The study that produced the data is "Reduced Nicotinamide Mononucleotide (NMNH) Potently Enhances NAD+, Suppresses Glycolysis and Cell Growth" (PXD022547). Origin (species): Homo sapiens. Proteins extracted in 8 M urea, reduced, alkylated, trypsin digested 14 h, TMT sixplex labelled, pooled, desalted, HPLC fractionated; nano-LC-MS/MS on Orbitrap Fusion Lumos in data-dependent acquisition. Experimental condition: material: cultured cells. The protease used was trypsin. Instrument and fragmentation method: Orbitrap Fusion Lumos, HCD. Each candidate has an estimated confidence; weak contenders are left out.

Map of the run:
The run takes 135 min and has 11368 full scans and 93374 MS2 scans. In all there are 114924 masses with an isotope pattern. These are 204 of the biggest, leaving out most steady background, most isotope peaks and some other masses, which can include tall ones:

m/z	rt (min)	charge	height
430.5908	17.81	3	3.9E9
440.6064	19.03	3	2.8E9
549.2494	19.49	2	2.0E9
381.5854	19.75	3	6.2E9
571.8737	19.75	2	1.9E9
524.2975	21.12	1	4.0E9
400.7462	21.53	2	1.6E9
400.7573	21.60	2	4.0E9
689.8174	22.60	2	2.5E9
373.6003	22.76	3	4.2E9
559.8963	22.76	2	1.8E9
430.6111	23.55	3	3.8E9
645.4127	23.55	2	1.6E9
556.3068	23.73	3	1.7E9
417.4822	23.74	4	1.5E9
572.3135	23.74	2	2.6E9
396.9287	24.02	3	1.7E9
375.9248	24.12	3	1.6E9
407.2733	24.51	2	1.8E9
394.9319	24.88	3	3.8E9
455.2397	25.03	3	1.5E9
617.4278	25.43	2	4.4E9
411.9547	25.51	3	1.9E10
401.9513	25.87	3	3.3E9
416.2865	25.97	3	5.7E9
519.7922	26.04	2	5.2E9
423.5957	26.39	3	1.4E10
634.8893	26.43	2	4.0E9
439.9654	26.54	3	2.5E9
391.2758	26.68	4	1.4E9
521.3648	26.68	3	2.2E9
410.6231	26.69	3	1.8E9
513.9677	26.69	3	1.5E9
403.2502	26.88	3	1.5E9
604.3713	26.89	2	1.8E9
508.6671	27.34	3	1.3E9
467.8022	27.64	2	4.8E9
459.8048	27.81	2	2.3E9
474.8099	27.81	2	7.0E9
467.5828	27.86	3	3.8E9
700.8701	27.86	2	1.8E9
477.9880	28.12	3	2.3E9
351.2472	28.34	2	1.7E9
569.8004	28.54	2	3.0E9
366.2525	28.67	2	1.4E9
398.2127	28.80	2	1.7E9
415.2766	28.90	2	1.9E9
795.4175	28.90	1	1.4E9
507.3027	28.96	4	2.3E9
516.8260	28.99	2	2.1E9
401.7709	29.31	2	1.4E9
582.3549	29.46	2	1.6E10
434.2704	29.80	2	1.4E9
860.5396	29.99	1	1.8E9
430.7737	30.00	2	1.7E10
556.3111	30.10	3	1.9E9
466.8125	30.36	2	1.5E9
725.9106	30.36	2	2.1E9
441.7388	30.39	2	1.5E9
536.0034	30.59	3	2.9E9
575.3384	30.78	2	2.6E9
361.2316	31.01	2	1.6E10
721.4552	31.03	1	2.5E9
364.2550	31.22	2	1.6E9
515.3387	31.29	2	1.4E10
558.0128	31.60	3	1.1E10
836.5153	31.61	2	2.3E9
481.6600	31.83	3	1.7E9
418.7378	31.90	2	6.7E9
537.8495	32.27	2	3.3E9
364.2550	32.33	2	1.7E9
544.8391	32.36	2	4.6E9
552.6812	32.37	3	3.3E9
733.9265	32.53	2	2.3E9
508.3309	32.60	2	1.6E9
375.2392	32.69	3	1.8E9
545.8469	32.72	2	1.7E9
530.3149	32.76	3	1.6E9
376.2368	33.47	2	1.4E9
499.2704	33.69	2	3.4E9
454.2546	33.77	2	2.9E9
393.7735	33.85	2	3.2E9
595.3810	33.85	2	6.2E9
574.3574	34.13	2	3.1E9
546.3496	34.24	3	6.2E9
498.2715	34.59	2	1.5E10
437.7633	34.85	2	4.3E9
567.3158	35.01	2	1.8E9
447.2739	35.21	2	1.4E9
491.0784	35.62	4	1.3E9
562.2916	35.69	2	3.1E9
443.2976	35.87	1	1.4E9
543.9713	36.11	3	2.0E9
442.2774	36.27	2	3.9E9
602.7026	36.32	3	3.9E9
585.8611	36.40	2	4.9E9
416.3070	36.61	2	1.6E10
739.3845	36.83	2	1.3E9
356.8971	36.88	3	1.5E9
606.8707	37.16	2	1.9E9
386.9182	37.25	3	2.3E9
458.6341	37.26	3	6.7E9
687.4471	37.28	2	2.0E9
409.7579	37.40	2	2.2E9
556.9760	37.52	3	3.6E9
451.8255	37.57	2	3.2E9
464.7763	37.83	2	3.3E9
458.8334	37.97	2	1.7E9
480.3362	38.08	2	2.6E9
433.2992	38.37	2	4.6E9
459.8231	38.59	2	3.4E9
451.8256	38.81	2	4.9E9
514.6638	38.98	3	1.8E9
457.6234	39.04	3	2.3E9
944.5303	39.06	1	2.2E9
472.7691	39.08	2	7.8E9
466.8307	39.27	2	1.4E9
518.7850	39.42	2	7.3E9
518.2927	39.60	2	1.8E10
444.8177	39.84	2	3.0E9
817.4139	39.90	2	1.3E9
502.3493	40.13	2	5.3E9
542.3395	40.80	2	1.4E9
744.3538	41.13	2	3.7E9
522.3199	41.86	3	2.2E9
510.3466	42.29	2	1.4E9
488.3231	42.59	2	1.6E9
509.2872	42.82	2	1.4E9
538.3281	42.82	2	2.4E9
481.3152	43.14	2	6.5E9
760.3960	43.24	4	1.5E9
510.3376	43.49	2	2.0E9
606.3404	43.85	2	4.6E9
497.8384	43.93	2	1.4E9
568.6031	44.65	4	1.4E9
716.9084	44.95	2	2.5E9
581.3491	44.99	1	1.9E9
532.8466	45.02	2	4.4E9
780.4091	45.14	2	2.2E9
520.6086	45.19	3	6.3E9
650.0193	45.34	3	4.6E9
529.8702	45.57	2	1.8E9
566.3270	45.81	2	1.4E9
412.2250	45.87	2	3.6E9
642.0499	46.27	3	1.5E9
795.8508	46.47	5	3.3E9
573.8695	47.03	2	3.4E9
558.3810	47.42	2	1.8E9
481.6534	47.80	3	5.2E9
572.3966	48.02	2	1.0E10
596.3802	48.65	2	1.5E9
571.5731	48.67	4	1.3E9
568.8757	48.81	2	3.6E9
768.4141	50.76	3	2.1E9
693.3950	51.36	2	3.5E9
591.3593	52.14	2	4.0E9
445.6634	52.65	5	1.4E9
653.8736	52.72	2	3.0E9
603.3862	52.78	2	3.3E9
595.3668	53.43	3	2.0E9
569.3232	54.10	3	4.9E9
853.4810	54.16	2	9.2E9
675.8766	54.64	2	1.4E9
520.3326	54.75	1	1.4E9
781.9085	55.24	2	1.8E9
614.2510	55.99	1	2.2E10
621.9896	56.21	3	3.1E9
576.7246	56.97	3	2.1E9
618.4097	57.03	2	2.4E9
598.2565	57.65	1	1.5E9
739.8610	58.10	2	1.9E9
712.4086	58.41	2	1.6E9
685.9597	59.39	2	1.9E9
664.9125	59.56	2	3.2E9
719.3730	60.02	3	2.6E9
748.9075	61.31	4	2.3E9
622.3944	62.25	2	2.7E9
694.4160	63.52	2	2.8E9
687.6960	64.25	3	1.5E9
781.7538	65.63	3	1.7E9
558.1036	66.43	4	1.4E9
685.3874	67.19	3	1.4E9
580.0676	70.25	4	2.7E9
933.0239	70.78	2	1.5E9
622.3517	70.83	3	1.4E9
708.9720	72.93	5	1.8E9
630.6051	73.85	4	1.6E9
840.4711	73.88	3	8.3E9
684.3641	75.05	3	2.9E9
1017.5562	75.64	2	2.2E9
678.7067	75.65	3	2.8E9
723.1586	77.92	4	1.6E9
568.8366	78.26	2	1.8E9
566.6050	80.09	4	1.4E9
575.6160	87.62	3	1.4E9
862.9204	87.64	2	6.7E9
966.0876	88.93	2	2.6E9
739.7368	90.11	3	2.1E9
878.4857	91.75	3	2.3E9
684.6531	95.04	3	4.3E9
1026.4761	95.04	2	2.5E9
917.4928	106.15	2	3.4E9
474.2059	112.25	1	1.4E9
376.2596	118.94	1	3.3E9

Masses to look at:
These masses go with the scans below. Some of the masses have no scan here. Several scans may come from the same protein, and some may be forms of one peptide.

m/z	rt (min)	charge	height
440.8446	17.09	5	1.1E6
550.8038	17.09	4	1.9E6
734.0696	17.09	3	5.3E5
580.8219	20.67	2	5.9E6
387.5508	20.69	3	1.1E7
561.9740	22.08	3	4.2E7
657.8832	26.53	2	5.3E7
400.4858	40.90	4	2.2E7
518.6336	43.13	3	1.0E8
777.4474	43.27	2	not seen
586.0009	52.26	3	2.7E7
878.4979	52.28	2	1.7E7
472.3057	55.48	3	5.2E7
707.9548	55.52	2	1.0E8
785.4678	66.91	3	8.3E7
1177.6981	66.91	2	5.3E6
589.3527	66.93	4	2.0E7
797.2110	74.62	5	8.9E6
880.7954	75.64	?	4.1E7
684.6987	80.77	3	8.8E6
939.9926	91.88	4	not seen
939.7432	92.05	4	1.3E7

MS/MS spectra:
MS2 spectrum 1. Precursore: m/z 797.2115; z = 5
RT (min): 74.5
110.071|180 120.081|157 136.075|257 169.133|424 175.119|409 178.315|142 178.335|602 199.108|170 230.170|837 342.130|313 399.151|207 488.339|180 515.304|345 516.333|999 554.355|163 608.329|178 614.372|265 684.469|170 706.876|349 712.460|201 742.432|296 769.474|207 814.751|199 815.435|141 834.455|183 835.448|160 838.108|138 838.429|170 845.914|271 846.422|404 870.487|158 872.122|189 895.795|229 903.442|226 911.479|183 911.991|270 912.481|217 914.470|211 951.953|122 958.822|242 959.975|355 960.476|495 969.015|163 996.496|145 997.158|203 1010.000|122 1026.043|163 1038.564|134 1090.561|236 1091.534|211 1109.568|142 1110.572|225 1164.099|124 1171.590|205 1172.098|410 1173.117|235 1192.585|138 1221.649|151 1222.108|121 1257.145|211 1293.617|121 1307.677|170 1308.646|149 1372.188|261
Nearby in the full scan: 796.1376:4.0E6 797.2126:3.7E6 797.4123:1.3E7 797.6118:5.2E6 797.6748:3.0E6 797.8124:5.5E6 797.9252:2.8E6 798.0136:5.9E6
Top candidate: SAK(tmt)PVGPEDMGATAVYELDTEK(tmt)ERDAQAIFER [0.90]
Assignments: 175.119 (y(1)), 834.455 (y(7)), 911.479 (y(13)^2), 969.015 (y(14)^2), 1171.590 (y(17)^2), 838.108 (y(19)^3), 914.470 (y(22)^3), 996.496 (y(24)^3), 516.333 (b(3)), 712.460 (b(5)), 769.474 (b(6)), 960.476 (y(14)-NH3^2), 488.339 (a(3)), 342.130 (PED internal), 399.151 (GPED internal), 120.081 (immonium F), 136.075 (immonium Y), 230.170 (whole tag), 1172.098 (y(17)^2 iso1)

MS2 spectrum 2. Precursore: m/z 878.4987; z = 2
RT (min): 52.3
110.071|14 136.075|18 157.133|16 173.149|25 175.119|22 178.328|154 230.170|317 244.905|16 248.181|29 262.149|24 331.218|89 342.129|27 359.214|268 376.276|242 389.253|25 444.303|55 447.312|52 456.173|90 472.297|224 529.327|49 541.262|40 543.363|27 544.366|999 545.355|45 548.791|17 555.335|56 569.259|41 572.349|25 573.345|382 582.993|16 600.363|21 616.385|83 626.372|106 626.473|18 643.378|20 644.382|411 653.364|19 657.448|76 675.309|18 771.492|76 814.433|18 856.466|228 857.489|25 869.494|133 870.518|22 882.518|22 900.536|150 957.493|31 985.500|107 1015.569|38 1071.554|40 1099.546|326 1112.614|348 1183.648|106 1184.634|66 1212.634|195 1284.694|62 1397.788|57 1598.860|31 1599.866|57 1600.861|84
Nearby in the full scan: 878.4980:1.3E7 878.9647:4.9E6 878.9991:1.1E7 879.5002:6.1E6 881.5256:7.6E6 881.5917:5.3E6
Top candidate: (tmt)-ELTAPDENIPAK(tmt) [0.99]
Assignments: 376.276 (y(1)), 447.312 (y(2)), 544.366 (y(3)), 657.448 (y(4)), 771.492 (y(5)), 900.536 (y(6)), 1015.569 (y(7)), 1112.614 (y(8)), 1183.648 (y(9)), 1284.694 (y(10)), 1397.788 (y(11)), 359.214 (b(1)), 472.297 (b(2)), 573.345 (b(3)), 644.382 (b(4)), 856.466 (b(6)), 985.500 (b(7)), 1099.546 (b(8)), 1212.634 (b(9)), 882.518 (y(6)-H2O), 555.335 (b(3)-H2O), 626.372 (b(4)-H2O), 331.218 (a(1)), 444.303 (a(2)), 545.355 (a(3)), 616.385 (a(4)), 1071.554 (a(8)), 1184.634 (a(9)), 869.494 (prec-H2O^2), 342.129 (PDE internal), 456.173 (PDEN internal), 569.259 (PDENI internal), 230.170 (whole tag)

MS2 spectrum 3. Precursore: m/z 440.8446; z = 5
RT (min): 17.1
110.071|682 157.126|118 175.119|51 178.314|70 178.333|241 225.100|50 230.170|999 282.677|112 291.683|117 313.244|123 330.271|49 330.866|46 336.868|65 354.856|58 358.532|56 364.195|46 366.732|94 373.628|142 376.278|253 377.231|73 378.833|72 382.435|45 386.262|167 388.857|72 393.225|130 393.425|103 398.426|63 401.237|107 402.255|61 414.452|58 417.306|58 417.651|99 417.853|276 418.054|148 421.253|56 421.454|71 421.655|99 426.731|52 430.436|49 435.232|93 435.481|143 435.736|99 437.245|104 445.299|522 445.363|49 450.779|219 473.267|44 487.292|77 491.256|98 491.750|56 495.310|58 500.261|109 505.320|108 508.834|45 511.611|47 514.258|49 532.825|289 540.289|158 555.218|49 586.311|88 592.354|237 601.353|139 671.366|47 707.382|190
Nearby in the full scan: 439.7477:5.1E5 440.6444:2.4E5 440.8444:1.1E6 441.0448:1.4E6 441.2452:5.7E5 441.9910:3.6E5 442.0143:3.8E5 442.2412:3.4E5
Top candidate: SK(tmt)HSNSEHK(tmt)DSEK(tmt) [0.99]
Assignments: 376.278 (y(1)), 505.320 (y(2)), 592.354 (y(3)), 707.382 (y(4)), 532.825 (y(5)^2), 601.353 (y(6)^2), 401.237 (y(6)^3), 473.267 (y(8)^3), 540.289 (y(10)^3), 445.299 (b(2)), 291.683 (b(3)^2), 435.736 (b(6)^2), 500.261 (b(7)^2), 282.677 (b(3)-H2O^2), 426.731 (b(6)-H2O^2), 491.256 (b(7)-H2O^2), 491.750 (b(7)-NH3^2), 417.306 (a(2)), 437.245 (prec-H2O^5), 225.100 (HS internal), 110.071 (immonium H), 230.170 (whole tag)

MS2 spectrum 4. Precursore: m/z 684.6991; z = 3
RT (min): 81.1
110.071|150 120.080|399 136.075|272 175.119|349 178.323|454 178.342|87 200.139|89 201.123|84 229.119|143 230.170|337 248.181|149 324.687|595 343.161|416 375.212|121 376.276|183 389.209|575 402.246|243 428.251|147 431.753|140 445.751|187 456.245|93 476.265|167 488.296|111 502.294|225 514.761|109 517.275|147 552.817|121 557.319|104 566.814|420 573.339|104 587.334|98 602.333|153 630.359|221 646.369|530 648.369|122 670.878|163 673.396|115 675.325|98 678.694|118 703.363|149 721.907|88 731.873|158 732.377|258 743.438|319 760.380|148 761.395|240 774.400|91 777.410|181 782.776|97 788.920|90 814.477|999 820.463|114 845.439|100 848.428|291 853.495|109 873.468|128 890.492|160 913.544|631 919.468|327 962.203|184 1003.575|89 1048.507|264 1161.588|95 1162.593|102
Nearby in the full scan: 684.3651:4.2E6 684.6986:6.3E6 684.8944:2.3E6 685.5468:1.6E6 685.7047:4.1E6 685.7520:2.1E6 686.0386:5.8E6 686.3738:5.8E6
Top candidate: unidentified
A peptide near this m/z would explain some peaks: (tmt)-RFDEILEASDGIMVAR (3+, m/z 684.36): 175.119 (y(1)), 476.265 (y(4)), 646.369 (y(6)), 648.369 (b(3)), 761.395 (y(7)), 777.410 (b(4)), 848.428 (y(8)), 890.492 (b(5)), 919.468 (y(9)), 1003.575 (b(6)), 1048.507 (y(10)), 1161.588 (y(11))

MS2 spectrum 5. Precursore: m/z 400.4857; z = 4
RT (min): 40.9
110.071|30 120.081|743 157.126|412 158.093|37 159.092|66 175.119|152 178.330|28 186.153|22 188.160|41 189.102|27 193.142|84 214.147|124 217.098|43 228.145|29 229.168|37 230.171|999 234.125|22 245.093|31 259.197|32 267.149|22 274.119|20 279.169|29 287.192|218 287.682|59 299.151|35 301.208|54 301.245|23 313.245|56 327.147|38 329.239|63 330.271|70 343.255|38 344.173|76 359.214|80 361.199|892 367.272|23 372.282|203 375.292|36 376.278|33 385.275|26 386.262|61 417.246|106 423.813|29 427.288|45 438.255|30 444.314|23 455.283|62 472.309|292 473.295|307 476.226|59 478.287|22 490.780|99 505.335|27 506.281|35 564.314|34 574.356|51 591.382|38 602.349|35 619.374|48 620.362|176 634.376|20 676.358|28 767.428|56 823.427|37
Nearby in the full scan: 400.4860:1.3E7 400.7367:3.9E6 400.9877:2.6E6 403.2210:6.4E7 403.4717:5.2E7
Top candidate: K(tmt)NFFK(tmt)DWR [0.85] / (tmt)-KNFFK(tmt)DWR [0.10]
Same sequence; the site is what is uncertain.
Assignments (first sequence): 175.119 (y(1)), 361.199 (y(2)), 476.226 (y(3)), 417.246 (y(4)^2), 490.780 (y(5)^2), 564.314 (y(6)^2), 472.309 (b(2)), 619.374 (b(3)), 158.093 (y(1)-NH3), 344.173 (y(2)-NH3), 455.283 (b(2)-NH3), 228.145 (b(2)-NH3^2), 602.349 (b(3)-NH3), 330.271 (a(1)), 444.314 (a(2)), 591.382 (a(3)), 473.295 (K(tmt)D internal), 505.335 (FK(tmt) internal), 620.362 (FK(tmt)D internal), 767.428 (FFK(tmt)D internal), 120.081 (immonium F), 159.092 (immonium W), 230.171 (whole tag)

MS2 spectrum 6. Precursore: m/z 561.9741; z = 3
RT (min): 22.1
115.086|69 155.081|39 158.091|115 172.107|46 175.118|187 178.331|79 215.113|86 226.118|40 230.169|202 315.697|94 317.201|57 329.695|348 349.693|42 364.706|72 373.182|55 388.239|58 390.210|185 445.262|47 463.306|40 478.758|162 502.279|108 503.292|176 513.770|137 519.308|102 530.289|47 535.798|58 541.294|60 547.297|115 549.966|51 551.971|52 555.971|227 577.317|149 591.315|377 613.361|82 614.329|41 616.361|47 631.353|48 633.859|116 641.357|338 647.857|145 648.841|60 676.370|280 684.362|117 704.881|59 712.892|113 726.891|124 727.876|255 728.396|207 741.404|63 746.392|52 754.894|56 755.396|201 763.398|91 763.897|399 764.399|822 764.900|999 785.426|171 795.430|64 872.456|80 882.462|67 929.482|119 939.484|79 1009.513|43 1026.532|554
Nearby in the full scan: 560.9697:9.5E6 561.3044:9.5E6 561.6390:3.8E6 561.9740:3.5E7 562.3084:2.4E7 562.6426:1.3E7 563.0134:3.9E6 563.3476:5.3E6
Top candidate: (tmt)-SAGGRPGSGPQLGTGR [0.99]
Assignments: 175.118 (y(1)), 390.210 (y(4)), 503.292 (y(5)), 631.353 (y(6)), 728.396 (y(7)), 364.706 (y(7)^2), 785.426 (y(8)), 872.456 (y(9)), 929.482 (y(10)), 1026.532 (y(11)), 513.770 (y(11)^2), 648.841 (y(14)^2), 684.362 (y(15)^2), 317.201 (b(1)), 388.239 (b(2)), 445.262 (b(3)), 502.279 (b(4)), 329.695 (b(5)^2), 478.758 (b(9)^2), 591.315 (b(11)^2), 647.857 (b(12)^2), 676.370 (b(13)^2), 726.891 (b(14)^2), 755.396 (b(15)^2), 158.091 (y(1)-NH3), 215.113 (y(2)-NH3), 373.182 (y(4)-NH3), 614.329 (y(6)-NH3), 1009.513 (y(11)-NH3), 641.357 (b(5)-NH3), 795.430 (b(7)-NH3), 882.462 (b(8)-NH3), 939.484 (b(9)-NH3), 746.392 (b(15)-H2O^2), 555.971 (prec-H2O^3), 155.081 (PG internal), 226.118 (PQ internal), 230.169 (whole tag)

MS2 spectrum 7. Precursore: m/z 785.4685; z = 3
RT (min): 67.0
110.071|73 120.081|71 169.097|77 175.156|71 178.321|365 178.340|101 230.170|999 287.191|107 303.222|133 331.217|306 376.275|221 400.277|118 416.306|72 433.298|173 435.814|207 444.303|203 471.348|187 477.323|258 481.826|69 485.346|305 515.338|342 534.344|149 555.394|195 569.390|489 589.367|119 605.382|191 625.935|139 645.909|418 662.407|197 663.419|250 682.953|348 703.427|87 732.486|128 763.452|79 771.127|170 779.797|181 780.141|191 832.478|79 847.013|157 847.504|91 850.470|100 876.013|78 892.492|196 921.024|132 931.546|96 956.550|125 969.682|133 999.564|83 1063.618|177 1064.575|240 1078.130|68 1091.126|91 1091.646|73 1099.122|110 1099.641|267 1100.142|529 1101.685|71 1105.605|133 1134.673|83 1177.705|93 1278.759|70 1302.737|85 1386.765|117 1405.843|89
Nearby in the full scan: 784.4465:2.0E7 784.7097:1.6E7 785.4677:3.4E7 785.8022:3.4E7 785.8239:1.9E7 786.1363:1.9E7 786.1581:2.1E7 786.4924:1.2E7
Top candidate: (tmt)-TLAFTSVDLTNK(tmt)ATGK(tmt) [0.99]
Assignments: 376.275 (y(1)), 433.298 (y(2)), 534.344 (y(3)), 605.382 (y(4)), 481.826 (y(5)^2), 589.367 (y(7)^2), 645.909 (y(8)^2), 1405.843 (y(9)), 703.427 (y(9)^2), 331.217 (b(1)), 444.303 (b(2)), 515.338 (b(3)), 662.407 (b(4)), 763.452 (b(5)), 1064.575 (b(8)), 832.478 (b(6)-H2O), 931.546 (b(7)-H2O), 303.222 (a(1)), 416.306 (a(2)), 779.797 (prec-NH3^3), 120.081 (immonium F), 230.170 (whole tag)

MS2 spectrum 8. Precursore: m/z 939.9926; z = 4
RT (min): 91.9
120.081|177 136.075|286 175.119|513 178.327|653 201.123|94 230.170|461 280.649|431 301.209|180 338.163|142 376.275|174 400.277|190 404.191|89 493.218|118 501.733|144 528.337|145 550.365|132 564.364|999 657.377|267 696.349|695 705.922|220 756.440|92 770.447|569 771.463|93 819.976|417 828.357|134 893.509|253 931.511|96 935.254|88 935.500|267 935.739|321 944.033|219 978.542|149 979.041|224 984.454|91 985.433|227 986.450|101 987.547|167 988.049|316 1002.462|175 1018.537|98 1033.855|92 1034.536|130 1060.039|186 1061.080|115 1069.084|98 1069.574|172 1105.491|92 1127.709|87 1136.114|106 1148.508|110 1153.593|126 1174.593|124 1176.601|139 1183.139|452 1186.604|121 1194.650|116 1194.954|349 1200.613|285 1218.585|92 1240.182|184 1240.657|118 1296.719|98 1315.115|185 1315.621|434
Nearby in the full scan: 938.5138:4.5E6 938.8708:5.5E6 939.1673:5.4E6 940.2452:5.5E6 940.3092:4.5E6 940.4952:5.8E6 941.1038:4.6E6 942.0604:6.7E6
Top candidate: (tmt)-AVQEIK(tmt)PGEEVFTSYIDLLYPTEDRNDR with an M+1 precursor [0.99]
Assignments: 175.119 (y(1)), 404.191 (y(3)), 280.649 (y(4)^2), 338.163 (y(5)^2), 1002.462 (y(8)), 501.733 (y(8)^2), 696.349 (y(11)^2), 1315.115 (y(22)^2), 1033.855 (y(24)^3), 301.209 (b(1)), 400.277 (b(2)), 528.337 (b(3)), 657.377 (b(4)), 1127.709 (b(6)), 564.364 (b(6)^2), 705.922 (b(9)^2), 819.976 (b(11)^2), 893.509 (b(12)^2), 944.033 (b(13)^2), 987.547 (b(14)^2), 1069.084 (b(15)^2), 1183.139 (b(17)^2), 984.454 (y(8)-H2O), 985.433 (y(8)-NH3), 493.218 (y(8)-NH3^2), 1148.508 (y(9)-NH3), 978.542 (b(14)-H2O^2), 979.041 (b(14)-NH3^2), 935.254 (prec-H2O^4), 935.500 (prec-NH3^4), 120.081 (immonium F), 136.075 (immonium Y), 230.170 (whole tag), 988.049 (b(14)^2 iso1), 1315.621 (y(22)^2 iso1)

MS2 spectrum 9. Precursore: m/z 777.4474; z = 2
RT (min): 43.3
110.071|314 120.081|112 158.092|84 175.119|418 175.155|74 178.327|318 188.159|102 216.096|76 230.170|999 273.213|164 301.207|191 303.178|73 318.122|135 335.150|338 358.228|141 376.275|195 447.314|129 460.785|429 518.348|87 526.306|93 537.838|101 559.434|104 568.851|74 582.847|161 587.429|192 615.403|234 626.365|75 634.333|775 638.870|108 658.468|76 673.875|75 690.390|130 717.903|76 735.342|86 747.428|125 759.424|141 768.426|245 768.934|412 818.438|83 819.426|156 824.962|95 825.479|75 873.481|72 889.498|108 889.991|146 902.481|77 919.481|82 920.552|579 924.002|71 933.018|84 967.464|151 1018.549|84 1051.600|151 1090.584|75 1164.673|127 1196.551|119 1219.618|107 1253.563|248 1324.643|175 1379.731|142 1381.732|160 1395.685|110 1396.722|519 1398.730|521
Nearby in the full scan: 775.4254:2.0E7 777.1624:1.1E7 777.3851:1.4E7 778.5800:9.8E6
Top candidate: (tmt)-K(tmt)AFDMISQR [0.99]
Assignments: 175.119 (y(1)), 303.178 (y(2)), 634.333 (y(5)), 967.464 (y(8)), 587.429 (b(1)), 658.468 (b(2)), 920.552 (b(4)), 460.785 (b(4)^2), 1051.600 (b(5)), 526.306 (b(5)^2), 1164.673 (b(6)), 582.847 (b(6)^2), 626.365 (b(7)^2), 690.390 (b(8)^2), 158.092 (y(1)-NH3), 559.434 (a(1)), 768.934 (prec-NH3^2), 120.081 (immonium F), 230.170 (whole tag)

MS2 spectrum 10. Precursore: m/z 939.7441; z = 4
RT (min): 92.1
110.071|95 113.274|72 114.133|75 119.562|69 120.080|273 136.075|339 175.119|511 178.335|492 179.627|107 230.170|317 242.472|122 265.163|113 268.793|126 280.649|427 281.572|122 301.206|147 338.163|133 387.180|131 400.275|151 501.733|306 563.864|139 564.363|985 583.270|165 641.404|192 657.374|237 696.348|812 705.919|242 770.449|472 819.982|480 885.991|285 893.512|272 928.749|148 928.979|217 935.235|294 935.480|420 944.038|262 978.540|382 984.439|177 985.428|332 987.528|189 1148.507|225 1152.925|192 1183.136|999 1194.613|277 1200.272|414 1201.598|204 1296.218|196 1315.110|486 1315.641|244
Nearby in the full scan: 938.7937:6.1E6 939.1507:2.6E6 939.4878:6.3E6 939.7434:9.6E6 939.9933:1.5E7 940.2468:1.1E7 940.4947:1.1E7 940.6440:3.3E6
Top candidate: (tmt)-AVQEIK(tmt)PGEEVFTSYIDLLYPTEDRNDR [0.99]
Assignments: 175.119 (y(1)), 280.649 (y(4)^2), 338.163 (y(5)^2), 268.793 (y(6)^3), 501.733 (y(8)^2), 583.270 (y(9)^2), 696.348 (y(11)^2), 1315.110 (y(22)^2), 301.206 (b(1)), 400.275 (b(2)), 657.374 (b(4)), 770.449 (b(5)), 564.363 (b(6)^2), 641.404 (b(8)^2), 705.919 (b(9)^2), 819.982 (b(11)^2), 893.512 (b(12)^2), 944.038 (b(13)^2), 1183.136 (b(17)^2), 1296.218 (b(19)^2), 1194.613 (b(27)^3), 984.439 (y(8)-H2O), 985.428 (y(8)-NH3), 1148.507 (y(9)-NH3), 978.540 (b(14)-H2O^2), 935.235 (prec-H2O^4), 935.480 (prec-NH3^4), 120.080 (immonium F), 136.075 (immonium Y), 230.170 (whole tag)

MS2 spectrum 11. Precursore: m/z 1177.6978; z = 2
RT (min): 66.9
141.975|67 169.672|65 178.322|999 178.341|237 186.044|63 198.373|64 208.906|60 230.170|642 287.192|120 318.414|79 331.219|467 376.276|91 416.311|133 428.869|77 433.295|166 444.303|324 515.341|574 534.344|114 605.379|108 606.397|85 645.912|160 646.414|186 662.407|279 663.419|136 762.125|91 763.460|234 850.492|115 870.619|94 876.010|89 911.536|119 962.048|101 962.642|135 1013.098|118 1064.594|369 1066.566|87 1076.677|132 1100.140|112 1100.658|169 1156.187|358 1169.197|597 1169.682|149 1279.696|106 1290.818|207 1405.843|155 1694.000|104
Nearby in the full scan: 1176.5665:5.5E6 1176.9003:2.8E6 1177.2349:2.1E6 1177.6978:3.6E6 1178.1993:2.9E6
Same neutral mass as scan 7, at another charge and at about the same time. Recurring here: scan 7's b(5), b(8), y(1), y(2), y(3), y(4), y(8)^2 and y(9).
Top candidate: (tmt)-TLAFTSVDLTNK(tmt)ATGK(tmt) [0.99]
Assignments: 376.276 (y(1)), 433.295 (y(2)), 534.344 (y(3)), 605.379 (y(4)), 962.642 (y(5)), 1076.677 (y(6)), 1290.818 (y(8)), 645.912 (y(8)^2), 1405.843 (y(9)), 331.219 (b(1)), 444.303 (b(2)), 515.341 (b(3)), 662.407 (b(4)), 763.460 (b(5)), 850.492 (b(6)), 1064.594 (b(8)), 911.536 (y(13)-H2O^2), 416.311 (a(2)), 1169.197 (prec-NH3^2), 230.170 (whole tag), 646.414 (y(8)^2 iso1)

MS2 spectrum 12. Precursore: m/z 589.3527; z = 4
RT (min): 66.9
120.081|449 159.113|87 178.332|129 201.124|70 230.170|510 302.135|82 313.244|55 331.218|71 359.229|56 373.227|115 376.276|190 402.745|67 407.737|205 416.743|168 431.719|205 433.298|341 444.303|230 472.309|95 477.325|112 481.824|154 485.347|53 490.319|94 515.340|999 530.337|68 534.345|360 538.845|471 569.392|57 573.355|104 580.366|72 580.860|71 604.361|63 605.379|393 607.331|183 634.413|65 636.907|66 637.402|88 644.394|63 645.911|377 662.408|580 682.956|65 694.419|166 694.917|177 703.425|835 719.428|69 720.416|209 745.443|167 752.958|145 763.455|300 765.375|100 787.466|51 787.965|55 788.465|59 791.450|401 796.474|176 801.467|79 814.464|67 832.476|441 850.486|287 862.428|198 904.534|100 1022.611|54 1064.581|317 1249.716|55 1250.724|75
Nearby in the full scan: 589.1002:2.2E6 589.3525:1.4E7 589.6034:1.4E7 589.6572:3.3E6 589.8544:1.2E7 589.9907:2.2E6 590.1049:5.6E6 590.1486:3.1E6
Same neutral mass as scan 11, at another charge and at about the same time. Shared peaks include that scan's b(5), b(6), b(8), y(1), y(2), y(3), y(4) and y(8)^2.
Top candidate: (tmt)-TLAFTSVDLTNK(tmt)ATGK(tmt) [0.99]
Assignments: 376.276 (y(1)), 433.298 (y(2)), 534.345 (y(3)), 605.379 (y(4)), 481.824 (y(5)^2), 538.845 (y(6)^2), 645.911 (y(8)^2), 703.425 (y(9)^2), 752.958 (y(10)^2), 796.474 (y(11)^2), 331.218 (b(1)), 444.303 (b(2)), 515.340 (b(3)), 662.408 (b(4)), 763.455 (b(5)), 850.486 (b(6)), 1064.581 (b(8)), 530.337 (y(6)-NH3^2), 580.366 (y(7)-H2O^2), 580.860 (y(7)-NH3^2), 636.907 (y(8)-H2O^2), 637.402 (y(8)-NH3^2), 694.419 (y(9)-H2O^2), 694.917 (y(9)-NH3^2), 787.466 (y(11)-H2O^2), 787.965 (y(11)-NH3^2), 644.394 (b(4)-H2O), 745.443 (b(5)-H2O), 832.476 (b(6)-H2O), 634.413 (a(4)), 302.135 (SVD internal), 472.309 (NK(tmt) internal), 573.355 (TNK(tmt) internal), 120.081 (immonium F), 230.170 (whole tag), 788.465 (y(11)-NH3^2 iso1)

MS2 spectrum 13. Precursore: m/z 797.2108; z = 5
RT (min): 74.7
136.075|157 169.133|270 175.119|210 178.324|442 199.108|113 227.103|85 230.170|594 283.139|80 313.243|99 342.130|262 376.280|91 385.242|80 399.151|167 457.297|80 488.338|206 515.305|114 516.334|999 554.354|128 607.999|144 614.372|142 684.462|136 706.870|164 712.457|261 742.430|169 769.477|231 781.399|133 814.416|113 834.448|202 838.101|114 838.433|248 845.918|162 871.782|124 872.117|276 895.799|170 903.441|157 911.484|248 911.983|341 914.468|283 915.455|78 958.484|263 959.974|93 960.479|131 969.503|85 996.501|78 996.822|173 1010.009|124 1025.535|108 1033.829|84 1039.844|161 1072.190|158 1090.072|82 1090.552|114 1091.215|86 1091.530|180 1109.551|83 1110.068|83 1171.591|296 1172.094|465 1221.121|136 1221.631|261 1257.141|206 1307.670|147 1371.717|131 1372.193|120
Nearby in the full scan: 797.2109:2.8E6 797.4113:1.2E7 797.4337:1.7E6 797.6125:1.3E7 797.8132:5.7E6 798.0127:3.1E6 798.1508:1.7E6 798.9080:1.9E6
Same precursor as scan 1 and at about the same time. Shared peaks include that scan's b(6), y(1), y(7), y(13)^2, y(17)^2, y(19)^3, y(22)^3 and y(24)^3.
Top candidate: SAK(tmt)PVGPEDMGATAVYELDTEK(tmt)ERDAQAIFER [0.90]
Assignments: 175.119 (y(1)), 834.448 (y(7)), 911.484 (y(13)^2), 607.999 (y(13)^3), 1025.535 (y(15)^2), 1090.072 (y(16)^2), 1171.591 (y(17)^2), 781.399 (y(17)^3), 1221.121 (y(18)^2), 814.416 (y(18)^3), 838.101 (y(19)^3), 871.782 (y(20)^3), 914.468 (y(22)^3), 996.501 (y(24)^3), 516.334 (b(3)), 712.457 (b(5)), 769.477 (b(6)), 385.242 (b(6)^2), 960.479 (y(14)-NH3^2), 488.338 (a(3)), 684.462 (a(5)), 342.130 (PED internal), 399.151 (GPED internal), 136.075 (immonium Y), 230.170 (whole tag), 838.433 (y(19)^3 iso1), 872.117 (y(20)^3 iso1), 911.983 (y(13)^2 iso1), 1172.094 (y(17)^2 iso1), 1221.631 (y(18)^2 iso1)

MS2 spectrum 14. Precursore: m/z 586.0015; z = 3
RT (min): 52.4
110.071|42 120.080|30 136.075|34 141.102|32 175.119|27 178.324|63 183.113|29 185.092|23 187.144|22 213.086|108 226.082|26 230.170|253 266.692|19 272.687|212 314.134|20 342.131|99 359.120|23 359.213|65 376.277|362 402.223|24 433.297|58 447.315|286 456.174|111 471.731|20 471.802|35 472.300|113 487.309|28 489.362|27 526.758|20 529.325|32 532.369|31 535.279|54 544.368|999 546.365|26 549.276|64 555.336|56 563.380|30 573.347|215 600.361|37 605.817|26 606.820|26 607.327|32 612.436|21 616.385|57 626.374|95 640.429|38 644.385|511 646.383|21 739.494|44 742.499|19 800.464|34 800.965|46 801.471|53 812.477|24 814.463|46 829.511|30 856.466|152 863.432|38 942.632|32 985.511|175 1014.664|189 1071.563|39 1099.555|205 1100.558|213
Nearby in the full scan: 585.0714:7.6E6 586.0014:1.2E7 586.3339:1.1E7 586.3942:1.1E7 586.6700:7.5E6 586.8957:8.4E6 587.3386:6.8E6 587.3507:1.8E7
Same neutral mass as scan 2, at another charge and at about the same time. The peaks in common include that scan's b(3), b(4), b(6), b(7), b(8), y(1), y(2) and y(3).
Top candidate: (tmt)-ELTAPDENIPAK(tmt) [0.99]
Assignments: 376.277 (y(1)), 447.315 (y(2)), 544.368 (y(3)), 272.687 (y(3)^2), 359.213 (b(1)), 472.300 (b(2)), 573.347 (b(3)), 644.385 (b(4)), 856.466 (b(6)), 985.511 (b(7)), 1099.555 (b(8)), 640.429 (y(4)-NH3), 555.336 (b(3)-H2O), 626.374 (b(4)-H2O), 616.385 (a(4)), 1071.563 (a(8)), 185.092 (PD-CO internal), 213.086 (PD internal), 342.131 (PDE internal), 359.120 (DEN internal), 456.174 (PDEN internal), 230.170 (whole tag), 1100.558 (b(8) iso1)

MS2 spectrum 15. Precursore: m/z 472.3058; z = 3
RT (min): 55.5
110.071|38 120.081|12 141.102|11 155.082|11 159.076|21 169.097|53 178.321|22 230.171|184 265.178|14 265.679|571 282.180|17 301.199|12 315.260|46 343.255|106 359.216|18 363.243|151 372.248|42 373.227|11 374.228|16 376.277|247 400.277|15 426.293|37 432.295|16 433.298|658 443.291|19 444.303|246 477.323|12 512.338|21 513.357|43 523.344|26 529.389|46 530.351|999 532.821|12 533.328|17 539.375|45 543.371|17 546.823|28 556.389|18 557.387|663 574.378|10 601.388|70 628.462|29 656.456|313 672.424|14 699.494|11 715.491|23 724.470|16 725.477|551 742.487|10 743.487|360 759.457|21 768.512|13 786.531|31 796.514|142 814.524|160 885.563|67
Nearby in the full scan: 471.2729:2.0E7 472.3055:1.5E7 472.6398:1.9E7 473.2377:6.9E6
Top candidate: (tmt)-ITLVSAAPGK(tmt) [0.99]
Assignments: 376.277 (y(1)), 433.298 (y(2)), 530.351 (y(3)), 265.679 (y(3)^2), 601.388 (y(4)), 301.199 (y(4)^2), 672.424 (y(5)), 759.457 (y(6)), 343.255 (b(1)), 444.303 (b(2)), 557.387 (b(3)), 656.456 (b(4)), 743.487 (b(5)), 814.524 (b(6)), 885.563 (b(7)), 512.338 (y(3)-H2O), 426.293 (b(2)-H2O), 539.375 (b(3)-H2O), 725.477 (b(5)-H2O), 796.514 (b(6)-H2O), 315.260 (a(1)), 529.389 (a(3)), 628.462 (a(4)), 715.491 (a(5)), 786.531 (a(6)), 141.102 (AP-CO internal), 155.082 (PG internal), 159.076 (SA internal), 169.097 (AP internal), 230.171 (whole tag)

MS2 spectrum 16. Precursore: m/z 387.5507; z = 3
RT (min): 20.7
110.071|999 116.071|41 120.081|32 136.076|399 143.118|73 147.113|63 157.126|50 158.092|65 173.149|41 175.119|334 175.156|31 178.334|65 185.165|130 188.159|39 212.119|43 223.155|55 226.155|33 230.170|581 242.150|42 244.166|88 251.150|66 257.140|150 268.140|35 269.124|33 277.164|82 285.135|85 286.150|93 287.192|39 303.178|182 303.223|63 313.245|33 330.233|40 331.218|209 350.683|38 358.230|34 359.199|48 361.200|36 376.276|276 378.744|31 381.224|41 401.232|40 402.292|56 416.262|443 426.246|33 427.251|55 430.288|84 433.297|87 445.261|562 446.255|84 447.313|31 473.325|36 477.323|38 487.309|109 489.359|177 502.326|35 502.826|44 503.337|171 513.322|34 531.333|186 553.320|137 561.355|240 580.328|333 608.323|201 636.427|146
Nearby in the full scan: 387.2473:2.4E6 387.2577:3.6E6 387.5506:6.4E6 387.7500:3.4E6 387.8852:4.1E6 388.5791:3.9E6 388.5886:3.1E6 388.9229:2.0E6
Top candidate: (tmt)-TNYHLQR [0.99]
Assignments: 175.119 (y(1)), 303.178 (y(2)), 416.262 (y(3)), 553.320 (y(4)), 277.164 (y(4)^2), 331.218 (b(1)), 445.261 (b(2)), 608.323 (b(3)), 158.092 (y(1)-NH3), 286.150 (y(2)-NH3), 427.251 (b(2)-H2O), 303.223 (a(1)), 580.328 (a(3)), 223.155 (HL-CO internal), 242.150 (LQ internal), 251.150 (HL internal), 110.071 (immonium H), 136.076 (immonium Y), 230.170 (whole tag)

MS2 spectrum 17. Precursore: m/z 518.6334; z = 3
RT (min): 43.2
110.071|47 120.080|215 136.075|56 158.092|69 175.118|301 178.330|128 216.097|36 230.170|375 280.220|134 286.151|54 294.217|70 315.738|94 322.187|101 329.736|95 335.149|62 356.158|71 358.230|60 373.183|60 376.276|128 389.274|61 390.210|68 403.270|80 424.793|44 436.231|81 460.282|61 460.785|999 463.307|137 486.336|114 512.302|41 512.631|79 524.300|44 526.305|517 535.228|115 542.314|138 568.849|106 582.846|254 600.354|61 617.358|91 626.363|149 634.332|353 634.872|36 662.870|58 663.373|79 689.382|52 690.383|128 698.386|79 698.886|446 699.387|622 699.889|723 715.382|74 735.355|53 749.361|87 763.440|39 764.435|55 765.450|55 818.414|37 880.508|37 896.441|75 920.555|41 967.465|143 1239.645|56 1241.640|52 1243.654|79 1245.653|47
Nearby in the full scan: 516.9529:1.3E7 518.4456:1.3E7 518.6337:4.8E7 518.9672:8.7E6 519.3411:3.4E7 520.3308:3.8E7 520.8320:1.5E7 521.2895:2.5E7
The same neutral mass as scan 9, in a different charge state and at about the same time. Recurring here: scan 9's b(4)^2, b(5)^2, b(6)^2, b(7)^2, b(8)^2, y(1), y(5) and y(8).
Top candidate: (tmt)-K(tmt)AFDMISQR [0.99]
Assignments: 175.118 (y(1)), 390.210 (y(3)), 634.332 (y(5)), 749.361 (y(6)), 896.441 (y(7)), 967.465 (y(8)), 294.217 (b(1)^2), 329.736 (b(2)^2), 403.270 (b(3)^2), 920.555 (b(4)), 460.785 (b(4)^2), 526.305 (b(5)^2), 582.846 (b(6)^2), 626.363 (b(7)^2), 690.383 (b(8)^2), 158.092 (y(1)-NH3), 286.151 (y(2)-NH3), 373.183 (y(3)-NH3), 617.358 (b(7)-H2O^2), 512.631 (prec-H2O^3), 216.097 (SQ internal), 120.080 (immonium F), 230.170 (whole tag)

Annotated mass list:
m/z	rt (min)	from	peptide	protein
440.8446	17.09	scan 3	SK(tmt)HSNSEHK(tmt)DSEK(tmt)	TOP1
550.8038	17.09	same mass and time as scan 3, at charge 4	SK(tmt)HSNSEHK(tmt)DSEK(tmt)	TOP1
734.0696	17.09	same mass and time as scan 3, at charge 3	SK(tmt)HSNSEHK(tmt)DSEK(tmt)	TOP1
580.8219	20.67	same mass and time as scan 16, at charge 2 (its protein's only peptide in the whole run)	(tmt)-TNYHLQR	ZNF148 (rests on one peptide)
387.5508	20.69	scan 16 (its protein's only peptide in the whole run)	(tmt)-TNYHLQR	ZNF148 (rests on one peptide)
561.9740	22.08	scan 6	(tmt)-SAGGRPGSGPQLGTGR	GIPC1
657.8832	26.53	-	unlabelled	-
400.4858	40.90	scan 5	K(tmt)NFFK(tmt)DWR (site uncertain)	TOP1
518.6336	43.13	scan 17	(tmt)-K(tmt)AFDMISQR	GIPC1
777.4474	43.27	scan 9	(tmt)-K(tmt)AFDMISQR	GIPC1
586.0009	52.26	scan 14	(tmt)-ELTAPDENIPAK(tmt)	TOP1
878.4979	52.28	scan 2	(tmt)-ELTAPDENIPAK(tmt)	TOP1
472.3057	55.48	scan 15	(tmt)-ITLVSAAPGK(tmt)	ACOT13
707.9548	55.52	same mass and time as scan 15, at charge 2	(tmt)-ITLVSAAPGK(tmt)	ACOT13
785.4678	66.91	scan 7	(tmt)-TLAFTSVDLTNK(tmt)ATGK(tmt)	ACOT13
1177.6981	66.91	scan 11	(tmt)-TLAFTSVDLTNK(tmt)ATGK(tmt)	ACOT13
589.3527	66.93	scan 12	(tmt)-TLAFTSVDLTNK(tmt)ATGK(tmt)	ACOT13
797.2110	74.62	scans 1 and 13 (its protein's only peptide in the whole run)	SAK(tmt)PVGPEDMGATAVYELDTEK(tmt)ERDAQAIFER	RNF113A (rests on one peptide)
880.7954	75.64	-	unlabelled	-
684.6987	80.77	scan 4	unlabelled	-
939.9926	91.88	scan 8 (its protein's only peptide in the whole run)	(tmt)-AVQEIK(tmt)PGEEVFTSYIDLLYPTEDRNDR with an M+1 precursor	SMYD2 (rests on one peptide)
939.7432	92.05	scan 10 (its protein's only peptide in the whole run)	(tmt)-AVQEIK(tmt)PGEEVFTSYIDLLYPTEDRNDR	SMYD2 (rests on one peptide)

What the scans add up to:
- Scans 2, 3, 5 and 14: 3 peptides of DNA topoisomerase 1 (TOP1, P11387). These scans cover residues 47-59, 276-283 and 604-615 of its 765 residues.
- Scans 6, 9 and 17: 2 peptides of PDZ domain-containing protein GIPC1 (GIPC1, O14908). These scans cover residues 216-240 of its 333 residues.
- Scans 7, 11, 12 and 15: 2 peptides of Acyl-coenzyme A thioesterase 13 (ACOT13, Q9NPJ3). These scans cover residues 28-37 and 112-127 of its 140 residues.